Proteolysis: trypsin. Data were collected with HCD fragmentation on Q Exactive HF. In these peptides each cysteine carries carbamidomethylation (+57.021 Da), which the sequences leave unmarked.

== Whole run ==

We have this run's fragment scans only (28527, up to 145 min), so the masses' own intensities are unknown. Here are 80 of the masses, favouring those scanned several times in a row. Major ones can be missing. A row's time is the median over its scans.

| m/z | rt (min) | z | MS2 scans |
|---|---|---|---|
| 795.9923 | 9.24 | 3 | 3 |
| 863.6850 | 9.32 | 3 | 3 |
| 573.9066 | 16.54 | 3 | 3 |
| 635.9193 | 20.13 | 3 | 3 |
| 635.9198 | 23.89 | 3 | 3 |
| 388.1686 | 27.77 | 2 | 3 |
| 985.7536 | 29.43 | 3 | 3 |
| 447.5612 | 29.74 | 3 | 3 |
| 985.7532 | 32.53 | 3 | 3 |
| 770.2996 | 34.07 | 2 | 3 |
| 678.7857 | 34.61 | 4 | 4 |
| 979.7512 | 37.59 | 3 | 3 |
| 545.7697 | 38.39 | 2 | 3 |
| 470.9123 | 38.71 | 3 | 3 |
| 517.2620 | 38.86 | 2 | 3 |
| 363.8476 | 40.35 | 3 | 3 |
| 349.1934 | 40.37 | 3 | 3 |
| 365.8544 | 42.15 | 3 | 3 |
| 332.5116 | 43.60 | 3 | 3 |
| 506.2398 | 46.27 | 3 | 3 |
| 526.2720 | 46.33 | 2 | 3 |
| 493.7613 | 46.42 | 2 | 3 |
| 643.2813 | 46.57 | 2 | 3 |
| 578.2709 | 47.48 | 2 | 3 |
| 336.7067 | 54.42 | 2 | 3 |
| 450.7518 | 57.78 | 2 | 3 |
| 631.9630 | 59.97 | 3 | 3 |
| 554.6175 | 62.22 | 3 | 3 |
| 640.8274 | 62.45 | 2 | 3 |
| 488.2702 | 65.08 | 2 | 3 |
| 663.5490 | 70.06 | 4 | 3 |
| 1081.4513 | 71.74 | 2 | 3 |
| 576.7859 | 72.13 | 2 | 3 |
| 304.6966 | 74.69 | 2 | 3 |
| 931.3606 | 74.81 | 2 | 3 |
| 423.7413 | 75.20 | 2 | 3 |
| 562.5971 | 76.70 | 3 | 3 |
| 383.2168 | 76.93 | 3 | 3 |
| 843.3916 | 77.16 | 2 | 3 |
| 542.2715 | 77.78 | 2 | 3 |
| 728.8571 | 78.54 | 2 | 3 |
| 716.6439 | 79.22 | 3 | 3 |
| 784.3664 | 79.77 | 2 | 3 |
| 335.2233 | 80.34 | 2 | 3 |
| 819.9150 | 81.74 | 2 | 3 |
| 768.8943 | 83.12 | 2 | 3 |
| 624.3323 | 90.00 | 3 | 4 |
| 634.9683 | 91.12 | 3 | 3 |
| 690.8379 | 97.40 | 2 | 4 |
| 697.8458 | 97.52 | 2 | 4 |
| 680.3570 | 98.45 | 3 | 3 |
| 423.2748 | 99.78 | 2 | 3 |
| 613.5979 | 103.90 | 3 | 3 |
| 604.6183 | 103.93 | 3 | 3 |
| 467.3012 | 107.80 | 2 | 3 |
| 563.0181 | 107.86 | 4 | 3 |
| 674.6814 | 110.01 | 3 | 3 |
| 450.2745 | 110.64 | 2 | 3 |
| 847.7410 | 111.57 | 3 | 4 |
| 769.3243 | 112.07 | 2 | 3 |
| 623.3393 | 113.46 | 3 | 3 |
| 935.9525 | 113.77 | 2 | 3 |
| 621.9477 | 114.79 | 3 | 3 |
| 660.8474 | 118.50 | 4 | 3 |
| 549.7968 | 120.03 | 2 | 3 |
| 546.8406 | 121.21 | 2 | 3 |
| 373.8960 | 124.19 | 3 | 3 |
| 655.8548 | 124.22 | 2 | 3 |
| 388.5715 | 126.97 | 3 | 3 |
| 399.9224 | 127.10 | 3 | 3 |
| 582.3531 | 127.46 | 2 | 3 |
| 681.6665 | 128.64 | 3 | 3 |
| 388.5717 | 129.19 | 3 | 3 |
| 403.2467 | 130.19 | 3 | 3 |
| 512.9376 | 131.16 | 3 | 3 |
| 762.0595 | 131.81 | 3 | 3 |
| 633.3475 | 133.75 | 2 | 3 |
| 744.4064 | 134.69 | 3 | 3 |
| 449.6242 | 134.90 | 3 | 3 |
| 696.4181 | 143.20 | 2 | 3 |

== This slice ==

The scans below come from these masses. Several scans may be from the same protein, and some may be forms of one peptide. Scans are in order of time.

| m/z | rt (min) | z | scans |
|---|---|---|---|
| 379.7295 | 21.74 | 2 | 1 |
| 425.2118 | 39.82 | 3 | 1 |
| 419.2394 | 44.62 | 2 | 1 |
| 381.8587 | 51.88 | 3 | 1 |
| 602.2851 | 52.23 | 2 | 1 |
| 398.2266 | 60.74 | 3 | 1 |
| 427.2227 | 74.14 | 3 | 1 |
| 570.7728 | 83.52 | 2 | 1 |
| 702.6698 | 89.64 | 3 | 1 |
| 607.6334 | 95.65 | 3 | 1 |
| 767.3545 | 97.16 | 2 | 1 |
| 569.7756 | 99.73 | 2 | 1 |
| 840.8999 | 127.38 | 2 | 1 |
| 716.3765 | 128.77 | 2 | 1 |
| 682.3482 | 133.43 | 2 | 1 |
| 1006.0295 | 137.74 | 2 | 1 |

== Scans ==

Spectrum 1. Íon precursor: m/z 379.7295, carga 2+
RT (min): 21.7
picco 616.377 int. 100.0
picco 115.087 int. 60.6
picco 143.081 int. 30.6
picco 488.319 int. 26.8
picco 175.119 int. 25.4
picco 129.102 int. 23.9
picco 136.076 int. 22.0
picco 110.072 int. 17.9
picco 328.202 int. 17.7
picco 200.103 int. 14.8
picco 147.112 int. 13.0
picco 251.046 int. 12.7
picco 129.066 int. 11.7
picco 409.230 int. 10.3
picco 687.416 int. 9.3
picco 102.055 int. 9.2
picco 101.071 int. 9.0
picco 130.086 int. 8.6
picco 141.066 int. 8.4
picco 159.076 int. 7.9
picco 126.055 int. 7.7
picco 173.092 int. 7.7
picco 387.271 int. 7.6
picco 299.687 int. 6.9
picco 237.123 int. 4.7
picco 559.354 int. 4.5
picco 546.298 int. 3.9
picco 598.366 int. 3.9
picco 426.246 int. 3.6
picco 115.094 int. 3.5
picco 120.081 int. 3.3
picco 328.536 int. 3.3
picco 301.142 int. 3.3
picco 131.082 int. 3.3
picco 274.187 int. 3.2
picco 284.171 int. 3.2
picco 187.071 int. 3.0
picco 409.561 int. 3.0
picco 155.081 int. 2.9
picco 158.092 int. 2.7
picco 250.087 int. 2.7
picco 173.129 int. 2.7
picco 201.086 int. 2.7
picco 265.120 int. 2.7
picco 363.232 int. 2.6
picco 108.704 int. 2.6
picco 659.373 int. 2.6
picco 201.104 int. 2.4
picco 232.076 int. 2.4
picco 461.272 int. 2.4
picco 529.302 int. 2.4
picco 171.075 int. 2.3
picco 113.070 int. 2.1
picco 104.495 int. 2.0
Fragment matches: 175.119 y1 | 274.187 y2 | 387.271 y3 | 488.319 y4 | 559.354 y5 | 616.377 y6 | 687.416 y7 | 143.081 b2 | 200.103 b3 | 158.092 y1-NH3 | 598.366 y6-H2O | 299.687 y6-H2O++ | 115.087 a2 | 101.071 int. AG-CO | 129.066 int. AG | 155.081 int. AT-H2O | 173.092 int. AT
Ranked matches:
* AAGATIVR (confidence 99%)

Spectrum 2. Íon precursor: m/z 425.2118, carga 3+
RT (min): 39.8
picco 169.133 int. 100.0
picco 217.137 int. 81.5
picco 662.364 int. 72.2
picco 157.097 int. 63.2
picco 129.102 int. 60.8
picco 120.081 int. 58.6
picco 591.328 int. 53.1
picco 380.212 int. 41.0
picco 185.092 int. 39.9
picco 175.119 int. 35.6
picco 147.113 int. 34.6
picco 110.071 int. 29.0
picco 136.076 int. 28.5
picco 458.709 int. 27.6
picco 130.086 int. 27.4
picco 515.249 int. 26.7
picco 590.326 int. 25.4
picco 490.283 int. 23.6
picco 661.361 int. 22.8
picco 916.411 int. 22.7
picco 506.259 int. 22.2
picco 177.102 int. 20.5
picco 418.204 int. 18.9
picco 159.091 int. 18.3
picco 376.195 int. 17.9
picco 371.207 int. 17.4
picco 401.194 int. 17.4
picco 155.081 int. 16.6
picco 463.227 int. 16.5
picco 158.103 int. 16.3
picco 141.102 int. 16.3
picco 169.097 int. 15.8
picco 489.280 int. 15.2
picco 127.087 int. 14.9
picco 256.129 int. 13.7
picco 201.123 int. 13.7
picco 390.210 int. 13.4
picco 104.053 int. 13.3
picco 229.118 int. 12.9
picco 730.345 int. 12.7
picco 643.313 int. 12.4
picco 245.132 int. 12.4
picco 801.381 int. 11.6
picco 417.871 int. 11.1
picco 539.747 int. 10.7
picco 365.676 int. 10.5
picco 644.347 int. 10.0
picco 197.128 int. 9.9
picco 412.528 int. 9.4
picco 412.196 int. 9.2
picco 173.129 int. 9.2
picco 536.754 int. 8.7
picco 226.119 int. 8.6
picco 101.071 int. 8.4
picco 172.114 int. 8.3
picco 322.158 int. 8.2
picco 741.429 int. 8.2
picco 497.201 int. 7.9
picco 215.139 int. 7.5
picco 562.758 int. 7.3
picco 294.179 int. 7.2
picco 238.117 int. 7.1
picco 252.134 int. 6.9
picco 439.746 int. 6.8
Fragment matches: 147.113 y1 | 506.259 y5 | 643.313 y6 | 322.158 y6++ | 730.345 y7 | 365.676 y7++ | 801.381 y8 | 401.194 y8++ | 916.411 y9 | 458.709 y9++ | 515.249 y10++ | 245.132 b2 | 129.102 y1-H2O | 130.086 y1-NH3 | 217.137 a2 | 104.053 imm M | 110.071 imm H
Ranked matches:
* LMIDASHANSSK (confidence 99%)

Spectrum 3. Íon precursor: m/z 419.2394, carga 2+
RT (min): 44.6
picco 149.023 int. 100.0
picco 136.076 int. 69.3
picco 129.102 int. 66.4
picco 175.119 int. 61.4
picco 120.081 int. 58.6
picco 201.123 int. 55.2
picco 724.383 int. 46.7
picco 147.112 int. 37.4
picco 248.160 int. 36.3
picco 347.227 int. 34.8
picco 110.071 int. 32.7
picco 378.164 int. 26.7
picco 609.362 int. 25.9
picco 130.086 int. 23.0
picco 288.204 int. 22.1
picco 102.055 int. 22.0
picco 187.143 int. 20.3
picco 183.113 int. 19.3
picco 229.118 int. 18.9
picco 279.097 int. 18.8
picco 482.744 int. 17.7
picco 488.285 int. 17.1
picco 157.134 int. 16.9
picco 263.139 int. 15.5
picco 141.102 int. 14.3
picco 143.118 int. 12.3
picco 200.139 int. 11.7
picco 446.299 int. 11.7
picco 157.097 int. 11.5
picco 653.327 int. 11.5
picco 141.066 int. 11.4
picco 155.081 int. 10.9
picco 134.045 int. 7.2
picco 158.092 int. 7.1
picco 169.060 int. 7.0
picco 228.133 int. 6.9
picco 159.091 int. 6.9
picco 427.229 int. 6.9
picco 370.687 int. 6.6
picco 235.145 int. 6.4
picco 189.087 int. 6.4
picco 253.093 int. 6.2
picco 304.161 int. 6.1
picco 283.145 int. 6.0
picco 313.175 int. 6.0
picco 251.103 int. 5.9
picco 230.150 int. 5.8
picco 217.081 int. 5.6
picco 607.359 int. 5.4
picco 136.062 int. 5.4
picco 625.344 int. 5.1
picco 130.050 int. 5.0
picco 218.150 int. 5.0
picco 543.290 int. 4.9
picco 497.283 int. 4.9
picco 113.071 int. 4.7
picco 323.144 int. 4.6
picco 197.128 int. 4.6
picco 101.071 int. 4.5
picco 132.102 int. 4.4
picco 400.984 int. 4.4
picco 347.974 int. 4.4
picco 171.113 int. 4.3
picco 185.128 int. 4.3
Fragment matches: 147.112 y1 | 248.160 y2 | 347.227 y3 | 446.299 y4 | 609.362 y5 | 724.383 y6 | 229.118 b2 | 129.102 y1-H2O | 130.086 y1-NH3 | 230.150 y2-H2O | 201.123 a2 | 378.164 int. DYV | 136.076 imm Y
Ranked matches:
* IDYVVTK (confidence 99%)

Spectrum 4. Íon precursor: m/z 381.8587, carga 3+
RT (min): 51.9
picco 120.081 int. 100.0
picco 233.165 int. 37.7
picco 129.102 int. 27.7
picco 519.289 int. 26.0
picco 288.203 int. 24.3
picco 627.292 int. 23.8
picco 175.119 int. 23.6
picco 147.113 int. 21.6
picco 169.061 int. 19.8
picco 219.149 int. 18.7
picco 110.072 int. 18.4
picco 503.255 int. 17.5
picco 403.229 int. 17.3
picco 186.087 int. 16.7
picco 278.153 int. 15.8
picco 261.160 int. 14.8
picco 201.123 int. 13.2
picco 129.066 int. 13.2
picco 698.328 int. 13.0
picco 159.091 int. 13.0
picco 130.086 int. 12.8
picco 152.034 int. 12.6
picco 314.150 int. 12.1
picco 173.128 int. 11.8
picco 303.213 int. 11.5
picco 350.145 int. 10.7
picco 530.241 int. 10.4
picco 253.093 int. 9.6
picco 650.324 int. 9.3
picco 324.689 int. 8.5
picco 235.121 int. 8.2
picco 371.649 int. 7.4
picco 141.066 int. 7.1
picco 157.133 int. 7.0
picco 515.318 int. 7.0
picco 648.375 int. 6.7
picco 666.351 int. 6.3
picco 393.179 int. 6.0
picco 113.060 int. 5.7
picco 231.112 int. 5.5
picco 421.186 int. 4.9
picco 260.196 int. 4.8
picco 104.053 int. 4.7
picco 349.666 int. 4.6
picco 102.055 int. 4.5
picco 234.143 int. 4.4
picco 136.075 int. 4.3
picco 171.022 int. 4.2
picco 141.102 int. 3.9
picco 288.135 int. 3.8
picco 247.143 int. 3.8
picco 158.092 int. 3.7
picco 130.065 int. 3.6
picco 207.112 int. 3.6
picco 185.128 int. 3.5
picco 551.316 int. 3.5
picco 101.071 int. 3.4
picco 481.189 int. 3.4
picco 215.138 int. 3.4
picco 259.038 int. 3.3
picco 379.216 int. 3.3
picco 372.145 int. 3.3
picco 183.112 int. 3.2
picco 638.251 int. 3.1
Fragment matches: 147.113 y1 | 278.153 y2 | 393.179 y3 | 530.241 y4 | 627.292 y5 | 314.150 y5++ | 698.328 y6 | 349.666 y6++ | 186.087 b2 | 129.102 y1-H2O | 130.086 y1-NH3 | 169.061 b2-NH3 | 158.092 a2 | 350.145 int. PHD | 481.189 int. PHDM | 101.071 imm Q | 104.053 imm M | 110.072 imm H | 120.081 imm F
Ranked matches:
* GQFLAPHDMK (confidence 99%)

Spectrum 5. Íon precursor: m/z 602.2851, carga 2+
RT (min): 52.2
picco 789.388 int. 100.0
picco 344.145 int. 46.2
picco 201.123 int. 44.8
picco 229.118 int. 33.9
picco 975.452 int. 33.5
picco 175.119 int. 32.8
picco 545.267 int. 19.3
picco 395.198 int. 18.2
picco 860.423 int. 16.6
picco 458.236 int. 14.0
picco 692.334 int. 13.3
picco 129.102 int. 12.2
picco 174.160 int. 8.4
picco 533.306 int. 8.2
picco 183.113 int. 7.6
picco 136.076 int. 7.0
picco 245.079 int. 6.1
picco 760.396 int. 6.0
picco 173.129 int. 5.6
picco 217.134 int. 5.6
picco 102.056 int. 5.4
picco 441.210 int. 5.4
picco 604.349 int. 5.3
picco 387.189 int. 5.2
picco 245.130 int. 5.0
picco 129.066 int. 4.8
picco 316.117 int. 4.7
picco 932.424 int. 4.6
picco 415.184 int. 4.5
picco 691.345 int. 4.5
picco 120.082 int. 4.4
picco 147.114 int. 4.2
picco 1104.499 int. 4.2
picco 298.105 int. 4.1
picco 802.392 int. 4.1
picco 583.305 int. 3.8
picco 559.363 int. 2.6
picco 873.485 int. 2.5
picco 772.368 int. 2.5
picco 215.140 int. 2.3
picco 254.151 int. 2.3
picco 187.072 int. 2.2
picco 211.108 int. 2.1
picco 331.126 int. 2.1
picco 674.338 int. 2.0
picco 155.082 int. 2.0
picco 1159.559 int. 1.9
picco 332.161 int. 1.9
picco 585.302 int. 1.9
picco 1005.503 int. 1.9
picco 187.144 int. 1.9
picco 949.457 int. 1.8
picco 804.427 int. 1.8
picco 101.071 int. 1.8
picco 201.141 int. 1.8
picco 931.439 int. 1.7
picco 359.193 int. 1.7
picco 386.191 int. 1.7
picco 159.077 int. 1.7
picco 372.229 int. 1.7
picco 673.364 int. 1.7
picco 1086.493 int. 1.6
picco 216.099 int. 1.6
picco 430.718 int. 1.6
Fragment matches: 175.119 y1 | 458.236 y4 | 545.267 y5 | 692.334 y6 | 789.388 y7 | 395.198 y7++ | 860.423 y8 | 430.718 y8++ | 975.452 y9 | 1104.499 y10 | 229.118 b2 | 344.145 b3 | 415.184 b4 | 441.210 y4-NH3 | 772.368 y7-NH3 | 386.191 y7-H2O++ | 1086.493 y10-H2O | 211.108 b2-H2O | 201.123 a2 | 387.189 a4 | 159.077 int. DA-CO | 187.072 int. DA | 217.134 int. PF-CO | 245.079 int. ED | 245.130 int. PF | 332.161 int. PFS | 102.056 imm E | 120.082 imm F
Ranked matches:
* VEDAPFSPADR (confidence 99%)

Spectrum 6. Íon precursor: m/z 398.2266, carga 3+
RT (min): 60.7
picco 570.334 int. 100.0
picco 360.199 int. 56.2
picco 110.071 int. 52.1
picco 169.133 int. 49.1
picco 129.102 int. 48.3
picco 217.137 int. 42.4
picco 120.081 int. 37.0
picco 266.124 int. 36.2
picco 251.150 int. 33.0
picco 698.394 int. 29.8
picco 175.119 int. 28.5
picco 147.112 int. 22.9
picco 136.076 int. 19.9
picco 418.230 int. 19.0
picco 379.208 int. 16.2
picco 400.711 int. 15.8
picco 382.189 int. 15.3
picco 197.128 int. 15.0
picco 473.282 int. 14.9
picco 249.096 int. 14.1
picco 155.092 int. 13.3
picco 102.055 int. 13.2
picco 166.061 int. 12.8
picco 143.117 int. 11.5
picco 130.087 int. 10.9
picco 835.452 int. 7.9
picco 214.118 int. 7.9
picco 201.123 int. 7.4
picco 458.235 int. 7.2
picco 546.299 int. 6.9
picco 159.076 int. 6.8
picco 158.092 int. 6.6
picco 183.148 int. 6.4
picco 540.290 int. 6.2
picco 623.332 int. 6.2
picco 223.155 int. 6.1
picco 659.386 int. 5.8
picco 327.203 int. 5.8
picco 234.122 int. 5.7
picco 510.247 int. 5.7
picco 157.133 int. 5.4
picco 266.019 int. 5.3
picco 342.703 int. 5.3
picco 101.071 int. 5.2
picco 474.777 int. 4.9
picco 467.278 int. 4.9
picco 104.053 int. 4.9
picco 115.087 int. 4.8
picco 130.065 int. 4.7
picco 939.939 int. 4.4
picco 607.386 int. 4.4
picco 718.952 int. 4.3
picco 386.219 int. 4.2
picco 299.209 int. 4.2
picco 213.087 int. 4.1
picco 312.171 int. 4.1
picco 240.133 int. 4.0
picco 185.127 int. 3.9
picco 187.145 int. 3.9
Fragment matches: 175.119 y1 | 360.199 y4 | 473.282 y5 | 570.334 y6 | 698.394 y7 | 835.452 y8 | 418.230 y8++ | 540.290 y10++ | 623.332 b5 | 312.171 b5++ | 158.092 y1-NH3 | 217.137 a2 | 223.155 int. IH-CO | 251.150 int. IH | 266.124 int. HQ | 379.208 int. IHQ | 382.189 int. MIH | 510.247 int. MIHQ | 101.071 imm Q | 104.053 imm M | 110.071 imm H
Ranked matches:
* IMIHQPLGGAR (confidence 99%)

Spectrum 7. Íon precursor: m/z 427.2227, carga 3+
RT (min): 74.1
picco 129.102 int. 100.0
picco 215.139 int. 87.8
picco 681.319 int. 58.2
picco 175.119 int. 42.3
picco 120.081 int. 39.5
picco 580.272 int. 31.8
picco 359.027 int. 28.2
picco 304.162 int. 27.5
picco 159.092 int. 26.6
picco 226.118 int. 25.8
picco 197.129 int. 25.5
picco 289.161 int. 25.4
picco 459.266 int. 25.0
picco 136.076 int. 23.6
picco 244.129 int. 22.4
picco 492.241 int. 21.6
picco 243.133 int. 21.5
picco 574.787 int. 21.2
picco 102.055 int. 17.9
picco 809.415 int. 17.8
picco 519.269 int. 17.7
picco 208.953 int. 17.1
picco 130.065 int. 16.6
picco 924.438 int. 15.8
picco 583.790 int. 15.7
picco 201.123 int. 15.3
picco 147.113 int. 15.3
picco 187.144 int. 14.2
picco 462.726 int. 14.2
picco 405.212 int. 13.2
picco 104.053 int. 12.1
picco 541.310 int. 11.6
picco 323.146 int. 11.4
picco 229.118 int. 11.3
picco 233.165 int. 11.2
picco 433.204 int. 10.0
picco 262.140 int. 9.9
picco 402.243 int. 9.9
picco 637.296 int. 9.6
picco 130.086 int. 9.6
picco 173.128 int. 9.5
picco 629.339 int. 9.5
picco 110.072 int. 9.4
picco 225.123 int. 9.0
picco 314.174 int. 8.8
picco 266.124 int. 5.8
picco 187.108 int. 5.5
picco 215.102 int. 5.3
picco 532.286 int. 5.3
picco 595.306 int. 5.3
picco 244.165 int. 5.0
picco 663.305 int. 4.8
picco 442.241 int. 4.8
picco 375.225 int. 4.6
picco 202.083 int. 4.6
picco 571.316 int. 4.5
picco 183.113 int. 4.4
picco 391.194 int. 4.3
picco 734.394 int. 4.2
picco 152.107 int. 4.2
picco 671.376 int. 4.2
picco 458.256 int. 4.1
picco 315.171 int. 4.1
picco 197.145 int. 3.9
Fragment matches: 175.119 y1 | 304.162 y2 | 433.204 y3 | 580.272 y4 | 681.319 y5 | 809.415 y6 | 405.212 y6++ | 924.438 y7 | 462.726 y7++ | 519.269 y8++ | 583.790 y9++ | 243.133 b2 | 663.305 y5-H2O | 574.787 y9-H2O++ | 225.123 b2-H2O | 215.139 a2 | 201.123 int. LD-CO | 229.118 int. LD | 244.129 int. DK | 102.055 imm E | 120.081 imm F
Ranked matches:
* LELDKTFEER (confidence 99%)

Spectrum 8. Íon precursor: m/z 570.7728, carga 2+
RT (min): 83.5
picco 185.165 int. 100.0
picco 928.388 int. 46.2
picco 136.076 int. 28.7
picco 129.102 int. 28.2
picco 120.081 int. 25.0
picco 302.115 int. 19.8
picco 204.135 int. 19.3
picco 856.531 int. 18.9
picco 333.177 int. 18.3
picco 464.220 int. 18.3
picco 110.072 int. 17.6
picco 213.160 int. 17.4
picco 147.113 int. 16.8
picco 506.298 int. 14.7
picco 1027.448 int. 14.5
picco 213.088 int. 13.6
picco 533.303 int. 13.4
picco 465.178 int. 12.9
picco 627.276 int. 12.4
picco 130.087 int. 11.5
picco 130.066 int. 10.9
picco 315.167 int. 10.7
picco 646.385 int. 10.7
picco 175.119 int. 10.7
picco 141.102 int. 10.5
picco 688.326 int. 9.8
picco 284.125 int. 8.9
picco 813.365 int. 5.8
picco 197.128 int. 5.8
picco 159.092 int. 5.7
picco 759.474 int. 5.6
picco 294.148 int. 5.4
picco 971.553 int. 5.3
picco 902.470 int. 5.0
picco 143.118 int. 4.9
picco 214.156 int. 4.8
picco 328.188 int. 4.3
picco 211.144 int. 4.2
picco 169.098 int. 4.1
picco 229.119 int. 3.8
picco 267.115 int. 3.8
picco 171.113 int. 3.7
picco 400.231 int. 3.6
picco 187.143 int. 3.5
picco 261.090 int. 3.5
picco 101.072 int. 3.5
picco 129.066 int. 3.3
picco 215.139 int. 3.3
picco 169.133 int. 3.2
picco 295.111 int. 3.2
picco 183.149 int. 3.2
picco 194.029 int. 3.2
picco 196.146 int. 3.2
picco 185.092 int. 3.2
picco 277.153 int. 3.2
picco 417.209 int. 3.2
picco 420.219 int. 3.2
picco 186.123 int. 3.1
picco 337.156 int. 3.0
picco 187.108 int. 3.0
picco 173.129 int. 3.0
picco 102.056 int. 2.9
Fragment matches: 147.113 y1 | 204.135 y2 | 333.177 y3 | 464.220 y4 | 627.276 y5 | 813.365 y6 | 928.388 y7 | 1027.448 y8 | 213.160 b2 | 328.188 b3 | 129.102 y1-H2O | 130.087 y1-NH3 | 186.123 y2-H2O | 187.108 y2-NH3 | 315.167 y3-H2O | 185.165 a2 | 261.090 int. ME | 267.115 int. YM-CO | 295.111 int. YM | 302.115 int. DW | 465.178 int. DWY | 102.056 imm E | 136.076 imm Y | 159.092 imm W
Ranked matches:
* IVDWYMEGK (confidence 99%)

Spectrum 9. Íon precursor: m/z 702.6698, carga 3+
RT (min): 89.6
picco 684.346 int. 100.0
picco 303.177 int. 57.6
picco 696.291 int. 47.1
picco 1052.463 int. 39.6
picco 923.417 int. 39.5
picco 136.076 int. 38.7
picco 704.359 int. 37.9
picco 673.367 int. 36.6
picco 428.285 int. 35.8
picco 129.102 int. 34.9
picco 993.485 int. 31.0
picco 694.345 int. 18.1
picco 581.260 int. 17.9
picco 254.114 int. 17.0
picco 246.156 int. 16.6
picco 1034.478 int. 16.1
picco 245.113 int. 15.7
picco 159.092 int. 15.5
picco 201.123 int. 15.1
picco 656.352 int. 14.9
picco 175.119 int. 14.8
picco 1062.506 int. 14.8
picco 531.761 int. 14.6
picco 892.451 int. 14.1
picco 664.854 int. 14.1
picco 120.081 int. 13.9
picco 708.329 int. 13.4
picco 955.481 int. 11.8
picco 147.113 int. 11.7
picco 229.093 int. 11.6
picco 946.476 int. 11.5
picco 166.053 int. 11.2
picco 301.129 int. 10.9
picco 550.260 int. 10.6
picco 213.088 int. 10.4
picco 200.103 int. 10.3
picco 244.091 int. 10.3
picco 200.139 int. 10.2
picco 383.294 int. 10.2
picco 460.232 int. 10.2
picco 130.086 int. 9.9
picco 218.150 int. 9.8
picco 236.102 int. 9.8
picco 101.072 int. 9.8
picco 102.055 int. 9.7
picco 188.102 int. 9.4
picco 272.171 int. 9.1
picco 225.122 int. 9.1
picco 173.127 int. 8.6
Fragment matches: 175.119 y1 | 303.177 y2 | 696.291 y5 | 923.417 y7 | 1052.463 y8 | 301.129 b2 | 684.346 b7 | 656.352 a7 | 101.072 imm Q | 102.055 imm E | 136.076 imm Y
Ranked matches:
* YHGGVGLPSSVENIDYDQR (confidence 99%)

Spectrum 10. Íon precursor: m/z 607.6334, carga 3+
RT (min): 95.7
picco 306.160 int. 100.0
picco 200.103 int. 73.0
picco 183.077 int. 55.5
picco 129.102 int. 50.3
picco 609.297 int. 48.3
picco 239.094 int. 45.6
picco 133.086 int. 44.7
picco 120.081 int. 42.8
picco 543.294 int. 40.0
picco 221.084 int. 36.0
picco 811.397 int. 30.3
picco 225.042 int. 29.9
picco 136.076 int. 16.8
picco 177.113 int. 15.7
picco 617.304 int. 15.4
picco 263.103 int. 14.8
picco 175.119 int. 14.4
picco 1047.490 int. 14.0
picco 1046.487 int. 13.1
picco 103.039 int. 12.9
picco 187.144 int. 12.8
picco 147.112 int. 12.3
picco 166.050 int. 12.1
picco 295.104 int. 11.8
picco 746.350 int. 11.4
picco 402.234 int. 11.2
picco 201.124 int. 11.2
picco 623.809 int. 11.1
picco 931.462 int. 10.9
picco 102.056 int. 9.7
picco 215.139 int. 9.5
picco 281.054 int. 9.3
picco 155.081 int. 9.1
Fragment matches: 175.119 y1 | 306.160 y2 | 617.304 y5 | 746.350 y6 | 931.462 y8 | 1046.487 y9 | 623.809 y11++ | 811.397 y14++ | 200.103 b2 | 183.077 b2-NH3 | 187.144 int. LT-CO | 201.124 int. TV | 215.139 int. LT | 263.103 int. FD | 102.056 imm E | 120.081 imm F | 1047.490 y9 M+1
Ranked matches:
* AQFDLTVDGKEPVDMR (confidence 99%)

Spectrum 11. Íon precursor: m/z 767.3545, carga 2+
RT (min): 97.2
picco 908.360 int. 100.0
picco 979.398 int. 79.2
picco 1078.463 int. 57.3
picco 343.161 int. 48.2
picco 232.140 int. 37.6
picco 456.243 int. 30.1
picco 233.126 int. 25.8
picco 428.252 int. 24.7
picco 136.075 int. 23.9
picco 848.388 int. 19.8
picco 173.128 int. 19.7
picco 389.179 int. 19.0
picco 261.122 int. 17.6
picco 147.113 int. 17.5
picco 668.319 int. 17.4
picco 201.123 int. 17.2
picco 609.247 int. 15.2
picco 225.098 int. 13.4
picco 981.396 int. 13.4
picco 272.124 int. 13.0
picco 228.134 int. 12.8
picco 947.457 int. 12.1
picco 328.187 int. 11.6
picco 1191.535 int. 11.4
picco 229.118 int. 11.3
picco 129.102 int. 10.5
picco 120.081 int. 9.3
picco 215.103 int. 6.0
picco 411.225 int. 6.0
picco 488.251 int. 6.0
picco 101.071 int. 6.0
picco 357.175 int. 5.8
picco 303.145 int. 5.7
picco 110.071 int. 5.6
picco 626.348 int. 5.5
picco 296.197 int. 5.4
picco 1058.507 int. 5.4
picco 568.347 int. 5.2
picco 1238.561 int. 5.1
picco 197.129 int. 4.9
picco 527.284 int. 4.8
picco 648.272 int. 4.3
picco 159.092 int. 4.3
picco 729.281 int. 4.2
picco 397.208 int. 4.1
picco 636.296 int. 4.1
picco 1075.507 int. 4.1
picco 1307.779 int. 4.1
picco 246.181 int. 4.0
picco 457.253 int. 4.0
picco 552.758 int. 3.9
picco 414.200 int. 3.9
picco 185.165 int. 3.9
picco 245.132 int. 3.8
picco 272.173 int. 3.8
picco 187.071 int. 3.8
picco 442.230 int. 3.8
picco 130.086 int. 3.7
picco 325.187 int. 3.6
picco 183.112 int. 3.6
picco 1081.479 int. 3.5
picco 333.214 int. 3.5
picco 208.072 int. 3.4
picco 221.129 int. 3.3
Fragment matches: 232.140 y2 | 609.247 y5 | 908.360 y8 | 979.398 y9 | 1078.463 y10 | 1191.535 y11 | 228.134 b3 | 343.161 b4 | 456.243 b5 | 626.348 b7 | 101.071 a2 | 428.252 a5 | 201.123 int. DI-CO | 215.103 int. VD | 229.118 int. DI | 272.124 int. GVD | 328.187 int. VDI
Ranked matches:
* AGVDIVAPSDMMDGR (confidence 99%)

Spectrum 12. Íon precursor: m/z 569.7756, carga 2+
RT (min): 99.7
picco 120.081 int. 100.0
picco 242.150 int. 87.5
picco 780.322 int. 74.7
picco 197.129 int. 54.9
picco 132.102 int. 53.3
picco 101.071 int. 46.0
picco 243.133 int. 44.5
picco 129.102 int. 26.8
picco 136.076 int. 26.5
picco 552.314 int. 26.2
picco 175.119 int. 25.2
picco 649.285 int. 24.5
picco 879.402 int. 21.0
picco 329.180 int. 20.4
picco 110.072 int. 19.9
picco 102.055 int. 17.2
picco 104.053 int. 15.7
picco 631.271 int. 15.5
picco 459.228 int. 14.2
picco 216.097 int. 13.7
Fragment matches: 132.102 y1 | 649.285 b5 | 780.322 b6 | 879.402 b7 | 242.150 y2-H2O | 243.133 y2-NH3 | 631.271 b5-H2O | 101.071 imm Q | 102.055 imm E | 104.053 imm M | 120.081 imm F
Ranked matches:
* KEDFEMVQI (confidence 99%)

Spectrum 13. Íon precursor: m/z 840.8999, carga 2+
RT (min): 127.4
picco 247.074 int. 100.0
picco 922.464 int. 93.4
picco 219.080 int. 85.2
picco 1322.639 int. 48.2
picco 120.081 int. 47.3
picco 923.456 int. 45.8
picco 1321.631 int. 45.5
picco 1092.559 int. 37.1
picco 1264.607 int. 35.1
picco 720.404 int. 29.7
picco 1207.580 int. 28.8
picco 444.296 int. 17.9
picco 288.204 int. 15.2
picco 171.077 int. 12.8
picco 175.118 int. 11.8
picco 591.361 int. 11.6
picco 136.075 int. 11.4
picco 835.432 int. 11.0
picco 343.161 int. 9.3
Fragment matches: 175.118 y1 | 288.204 y2 | 444.296 y4 | 591.361 y5 | 720.404 y6 | 835.432 y7 | 922.464 y8 | 1092.559 y10 | 1207.580 y11 | 1264.607 y12 | 1321.631 y13 | 247.074 b2 | 219.080 a2 | 343.161 int. LGGN(deam) | 120.081 imm F | 1322.639 y13 M+1
Ranked matches:
* DMLGGN(deam)GISDEFGVIR (confidence 99%)

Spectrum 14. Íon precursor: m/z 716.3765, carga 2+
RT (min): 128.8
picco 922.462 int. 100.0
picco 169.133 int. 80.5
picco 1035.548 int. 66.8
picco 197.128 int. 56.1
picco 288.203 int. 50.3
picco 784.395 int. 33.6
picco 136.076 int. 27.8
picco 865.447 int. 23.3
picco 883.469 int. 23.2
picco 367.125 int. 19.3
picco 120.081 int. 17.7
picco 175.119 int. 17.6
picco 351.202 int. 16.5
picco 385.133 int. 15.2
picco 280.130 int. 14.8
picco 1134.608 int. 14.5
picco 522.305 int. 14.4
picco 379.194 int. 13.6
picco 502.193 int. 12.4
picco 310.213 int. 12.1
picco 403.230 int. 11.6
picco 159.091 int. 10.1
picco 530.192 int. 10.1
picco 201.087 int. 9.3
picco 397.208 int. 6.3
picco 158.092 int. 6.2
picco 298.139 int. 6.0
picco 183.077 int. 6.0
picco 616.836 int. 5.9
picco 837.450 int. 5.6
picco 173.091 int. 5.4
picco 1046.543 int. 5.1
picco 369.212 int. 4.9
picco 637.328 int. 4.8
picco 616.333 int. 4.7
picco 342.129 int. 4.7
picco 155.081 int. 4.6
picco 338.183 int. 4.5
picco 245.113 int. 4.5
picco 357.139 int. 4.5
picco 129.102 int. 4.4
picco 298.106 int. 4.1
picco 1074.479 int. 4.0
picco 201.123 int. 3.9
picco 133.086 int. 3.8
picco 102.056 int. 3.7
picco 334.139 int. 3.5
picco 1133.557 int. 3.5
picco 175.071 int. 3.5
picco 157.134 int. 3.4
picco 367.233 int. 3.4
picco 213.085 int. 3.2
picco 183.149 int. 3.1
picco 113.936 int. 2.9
Fragment matches: 175.119 y1 | 288.203 y2 | 403.230 y3 | 865.447 y7 | 922.462 y8 | 1035.548 y9 | 1134.608 y10 | 616.333 y11++ | 201.087 b2 | 298.139 b3 | 397.208 b4 | 158.092 y1-NH3 | 183.077 b2-H2O | 280.130 b3-H2O | 379.194 b4-H2O | 102.056 a1 | 173.091 a2 | 369.212 a4 | 169.133 int. PV-CO | 197.128 int. PV | 201.123 int. SI | 310.213 int. PVI | 367.233 int. PVIG | 120.081 imm F | 616.836 y11++ M+1
Ranked matches:
* EAPVIGFSIDDLR (confidence 99%)

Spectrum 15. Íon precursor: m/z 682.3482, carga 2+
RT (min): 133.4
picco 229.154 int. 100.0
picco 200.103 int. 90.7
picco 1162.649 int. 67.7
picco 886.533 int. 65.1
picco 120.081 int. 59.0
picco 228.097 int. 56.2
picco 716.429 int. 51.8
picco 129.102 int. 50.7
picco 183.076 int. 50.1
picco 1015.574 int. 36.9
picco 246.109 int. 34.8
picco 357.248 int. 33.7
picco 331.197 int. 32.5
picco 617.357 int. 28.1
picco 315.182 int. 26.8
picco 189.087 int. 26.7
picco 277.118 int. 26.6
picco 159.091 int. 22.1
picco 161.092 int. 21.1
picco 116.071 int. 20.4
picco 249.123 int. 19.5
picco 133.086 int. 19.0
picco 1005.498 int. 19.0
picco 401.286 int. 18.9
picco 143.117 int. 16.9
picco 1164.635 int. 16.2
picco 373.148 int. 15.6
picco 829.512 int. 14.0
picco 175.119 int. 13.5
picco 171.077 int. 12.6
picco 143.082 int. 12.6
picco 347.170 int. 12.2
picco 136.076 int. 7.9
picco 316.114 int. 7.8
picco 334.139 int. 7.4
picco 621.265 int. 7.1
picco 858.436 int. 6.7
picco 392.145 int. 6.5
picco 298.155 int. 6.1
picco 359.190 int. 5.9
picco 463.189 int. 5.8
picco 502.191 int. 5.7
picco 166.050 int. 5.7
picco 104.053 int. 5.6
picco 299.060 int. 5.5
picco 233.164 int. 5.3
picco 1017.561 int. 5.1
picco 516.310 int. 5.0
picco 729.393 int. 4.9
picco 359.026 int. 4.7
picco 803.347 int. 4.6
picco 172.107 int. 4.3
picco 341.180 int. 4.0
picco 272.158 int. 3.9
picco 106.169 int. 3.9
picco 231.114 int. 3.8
Fragment matches: 229.154 y2 | 357.248 y3 | 729.393 y6 | 858.436 y7 | 1005.498 y8 | 189.087 b2 | 246.109 b3 | 359.190 b4 | 171.077 b2-H2O | 228.097 b3-H2O | 341.180 b4-H2O | 803.347 b8-H2O | 161.092 a2 | 331.197 a4 | 272.158 int. TGL | 316.114 int. EDA | 373.148 int. DAW | 392.145 int. FED | 502.191 int. EDAW | 120.081 imm F | 159.091 imm W
Ranked matches:
* STGLFEDAWKPL (confidence 99%)

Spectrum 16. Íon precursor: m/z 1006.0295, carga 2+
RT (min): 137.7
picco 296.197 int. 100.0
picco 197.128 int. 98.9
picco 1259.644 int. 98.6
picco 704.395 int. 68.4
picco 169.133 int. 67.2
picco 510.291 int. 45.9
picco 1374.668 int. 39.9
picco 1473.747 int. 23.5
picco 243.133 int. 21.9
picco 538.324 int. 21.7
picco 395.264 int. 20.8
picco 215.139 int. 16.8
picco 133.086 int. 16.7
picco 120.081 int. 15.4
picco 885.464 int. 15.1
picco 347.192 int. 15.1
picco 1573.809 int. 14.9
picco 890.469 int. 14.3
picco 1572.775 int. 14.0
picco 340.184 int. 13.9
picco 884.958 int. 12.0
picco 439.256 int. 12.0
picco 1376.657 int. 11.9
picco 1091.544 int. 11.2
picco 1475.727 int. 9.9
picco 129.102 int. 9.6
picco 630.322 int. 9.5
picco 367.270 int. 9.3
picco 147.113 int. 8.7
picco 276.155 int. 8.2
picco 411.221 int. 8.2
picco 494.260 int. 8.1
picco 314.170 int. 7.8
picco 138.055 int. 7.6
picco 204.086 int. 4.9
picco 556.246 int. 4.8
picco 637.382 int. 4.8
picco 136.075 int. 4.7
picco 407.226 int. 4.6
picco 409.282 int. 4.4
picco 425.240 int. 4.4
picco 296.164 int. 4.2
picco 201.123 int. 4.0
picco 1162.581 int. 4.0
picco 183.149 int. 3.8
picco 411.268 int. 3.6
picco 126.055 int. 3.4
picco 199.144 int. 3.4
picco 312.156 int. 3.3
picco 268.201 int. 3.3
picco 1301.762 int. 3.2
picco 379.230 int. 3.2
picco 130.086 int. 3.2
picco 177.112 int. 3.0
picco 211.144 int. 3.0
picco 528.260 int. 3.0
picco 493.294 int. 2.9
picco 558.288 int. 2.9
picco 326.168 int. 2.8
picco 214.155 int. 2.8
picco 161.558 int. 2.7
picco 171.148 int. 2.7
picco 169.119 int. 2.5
Fragment matches: 147.113 y1 | 276.155 y2 | 347.192 y3 | 494.260 y4 | 704.395 y6 | 890.469 y7 | 1091.544 y9 | 1162.581 y10 | 1259.644 y11 | 630.322 y11++ | 1374.668 y12 | 1473.747 y13 | 1572.775 y14 | 884.958 y16++ | 243.133 b2 | 340.184 b3 | 439.256 b4 | 538.324 b5 | 637.382 b6 | 129.102 y1-H2O | 130.086 y1-NH3 | 215.139 a2 | 169.133 int. PV-CO | 171.148 int. VV-CO | 183.149 int. PL-CO | 197.128 int. PV | 199.144 int. VV | 211.144 int. PL | 296.197 int. PVV | 312.156 int. VDP | 314.170 int. VVD | 326.168 int. EPV | 395.264 int. PVVV | 411.221 int. VVDP | 425.240 int. EPVV | 510.291 int. PVVVD | 556.246 int. PASNW | 558.288 int. PLFAE | 120.081 imm F | 885.464 y16++ M+1
Ranked matches:
* LEPVVVDPASNWPLFAEK (confidence 99%)

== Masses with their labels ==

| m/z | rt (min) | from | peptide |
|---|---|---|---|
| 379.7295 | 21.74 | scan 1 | AAGATIVR |
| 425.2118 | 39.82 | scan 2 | LMIDASHANSSK |
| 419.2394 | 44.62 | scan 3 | IDYVVTK |
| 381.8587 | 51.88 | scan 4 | GQFLAPHDMK |
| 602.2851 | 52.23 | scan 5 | VEDAPFSPADR |
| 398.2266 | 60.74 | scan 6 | IMIHQPLGGAR |
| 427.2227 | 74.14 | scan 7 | LELDKTFEER |
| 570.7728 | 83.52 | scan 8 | IVDWYMEGK |
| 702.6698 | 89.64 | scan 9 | YHGGVGLPSSVENIDYDQR |
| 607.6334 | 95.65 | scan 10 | AQFDLTVDGKEPVDMR |
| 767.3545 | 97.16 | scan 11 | AGVDIVAPSDMMDGR |
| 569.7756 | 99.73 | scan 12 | KEDFEMVQI |
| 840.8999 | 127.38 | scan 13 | DMLGGN(deam)GISDEFGVIR |
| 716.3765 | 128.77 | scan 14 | EAPVIGFSIDDLR |
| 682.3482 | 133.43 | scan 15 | STGLFEDAWKPL |
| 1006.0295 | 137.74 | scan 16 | LEPVVVDPASNWPLFAEK |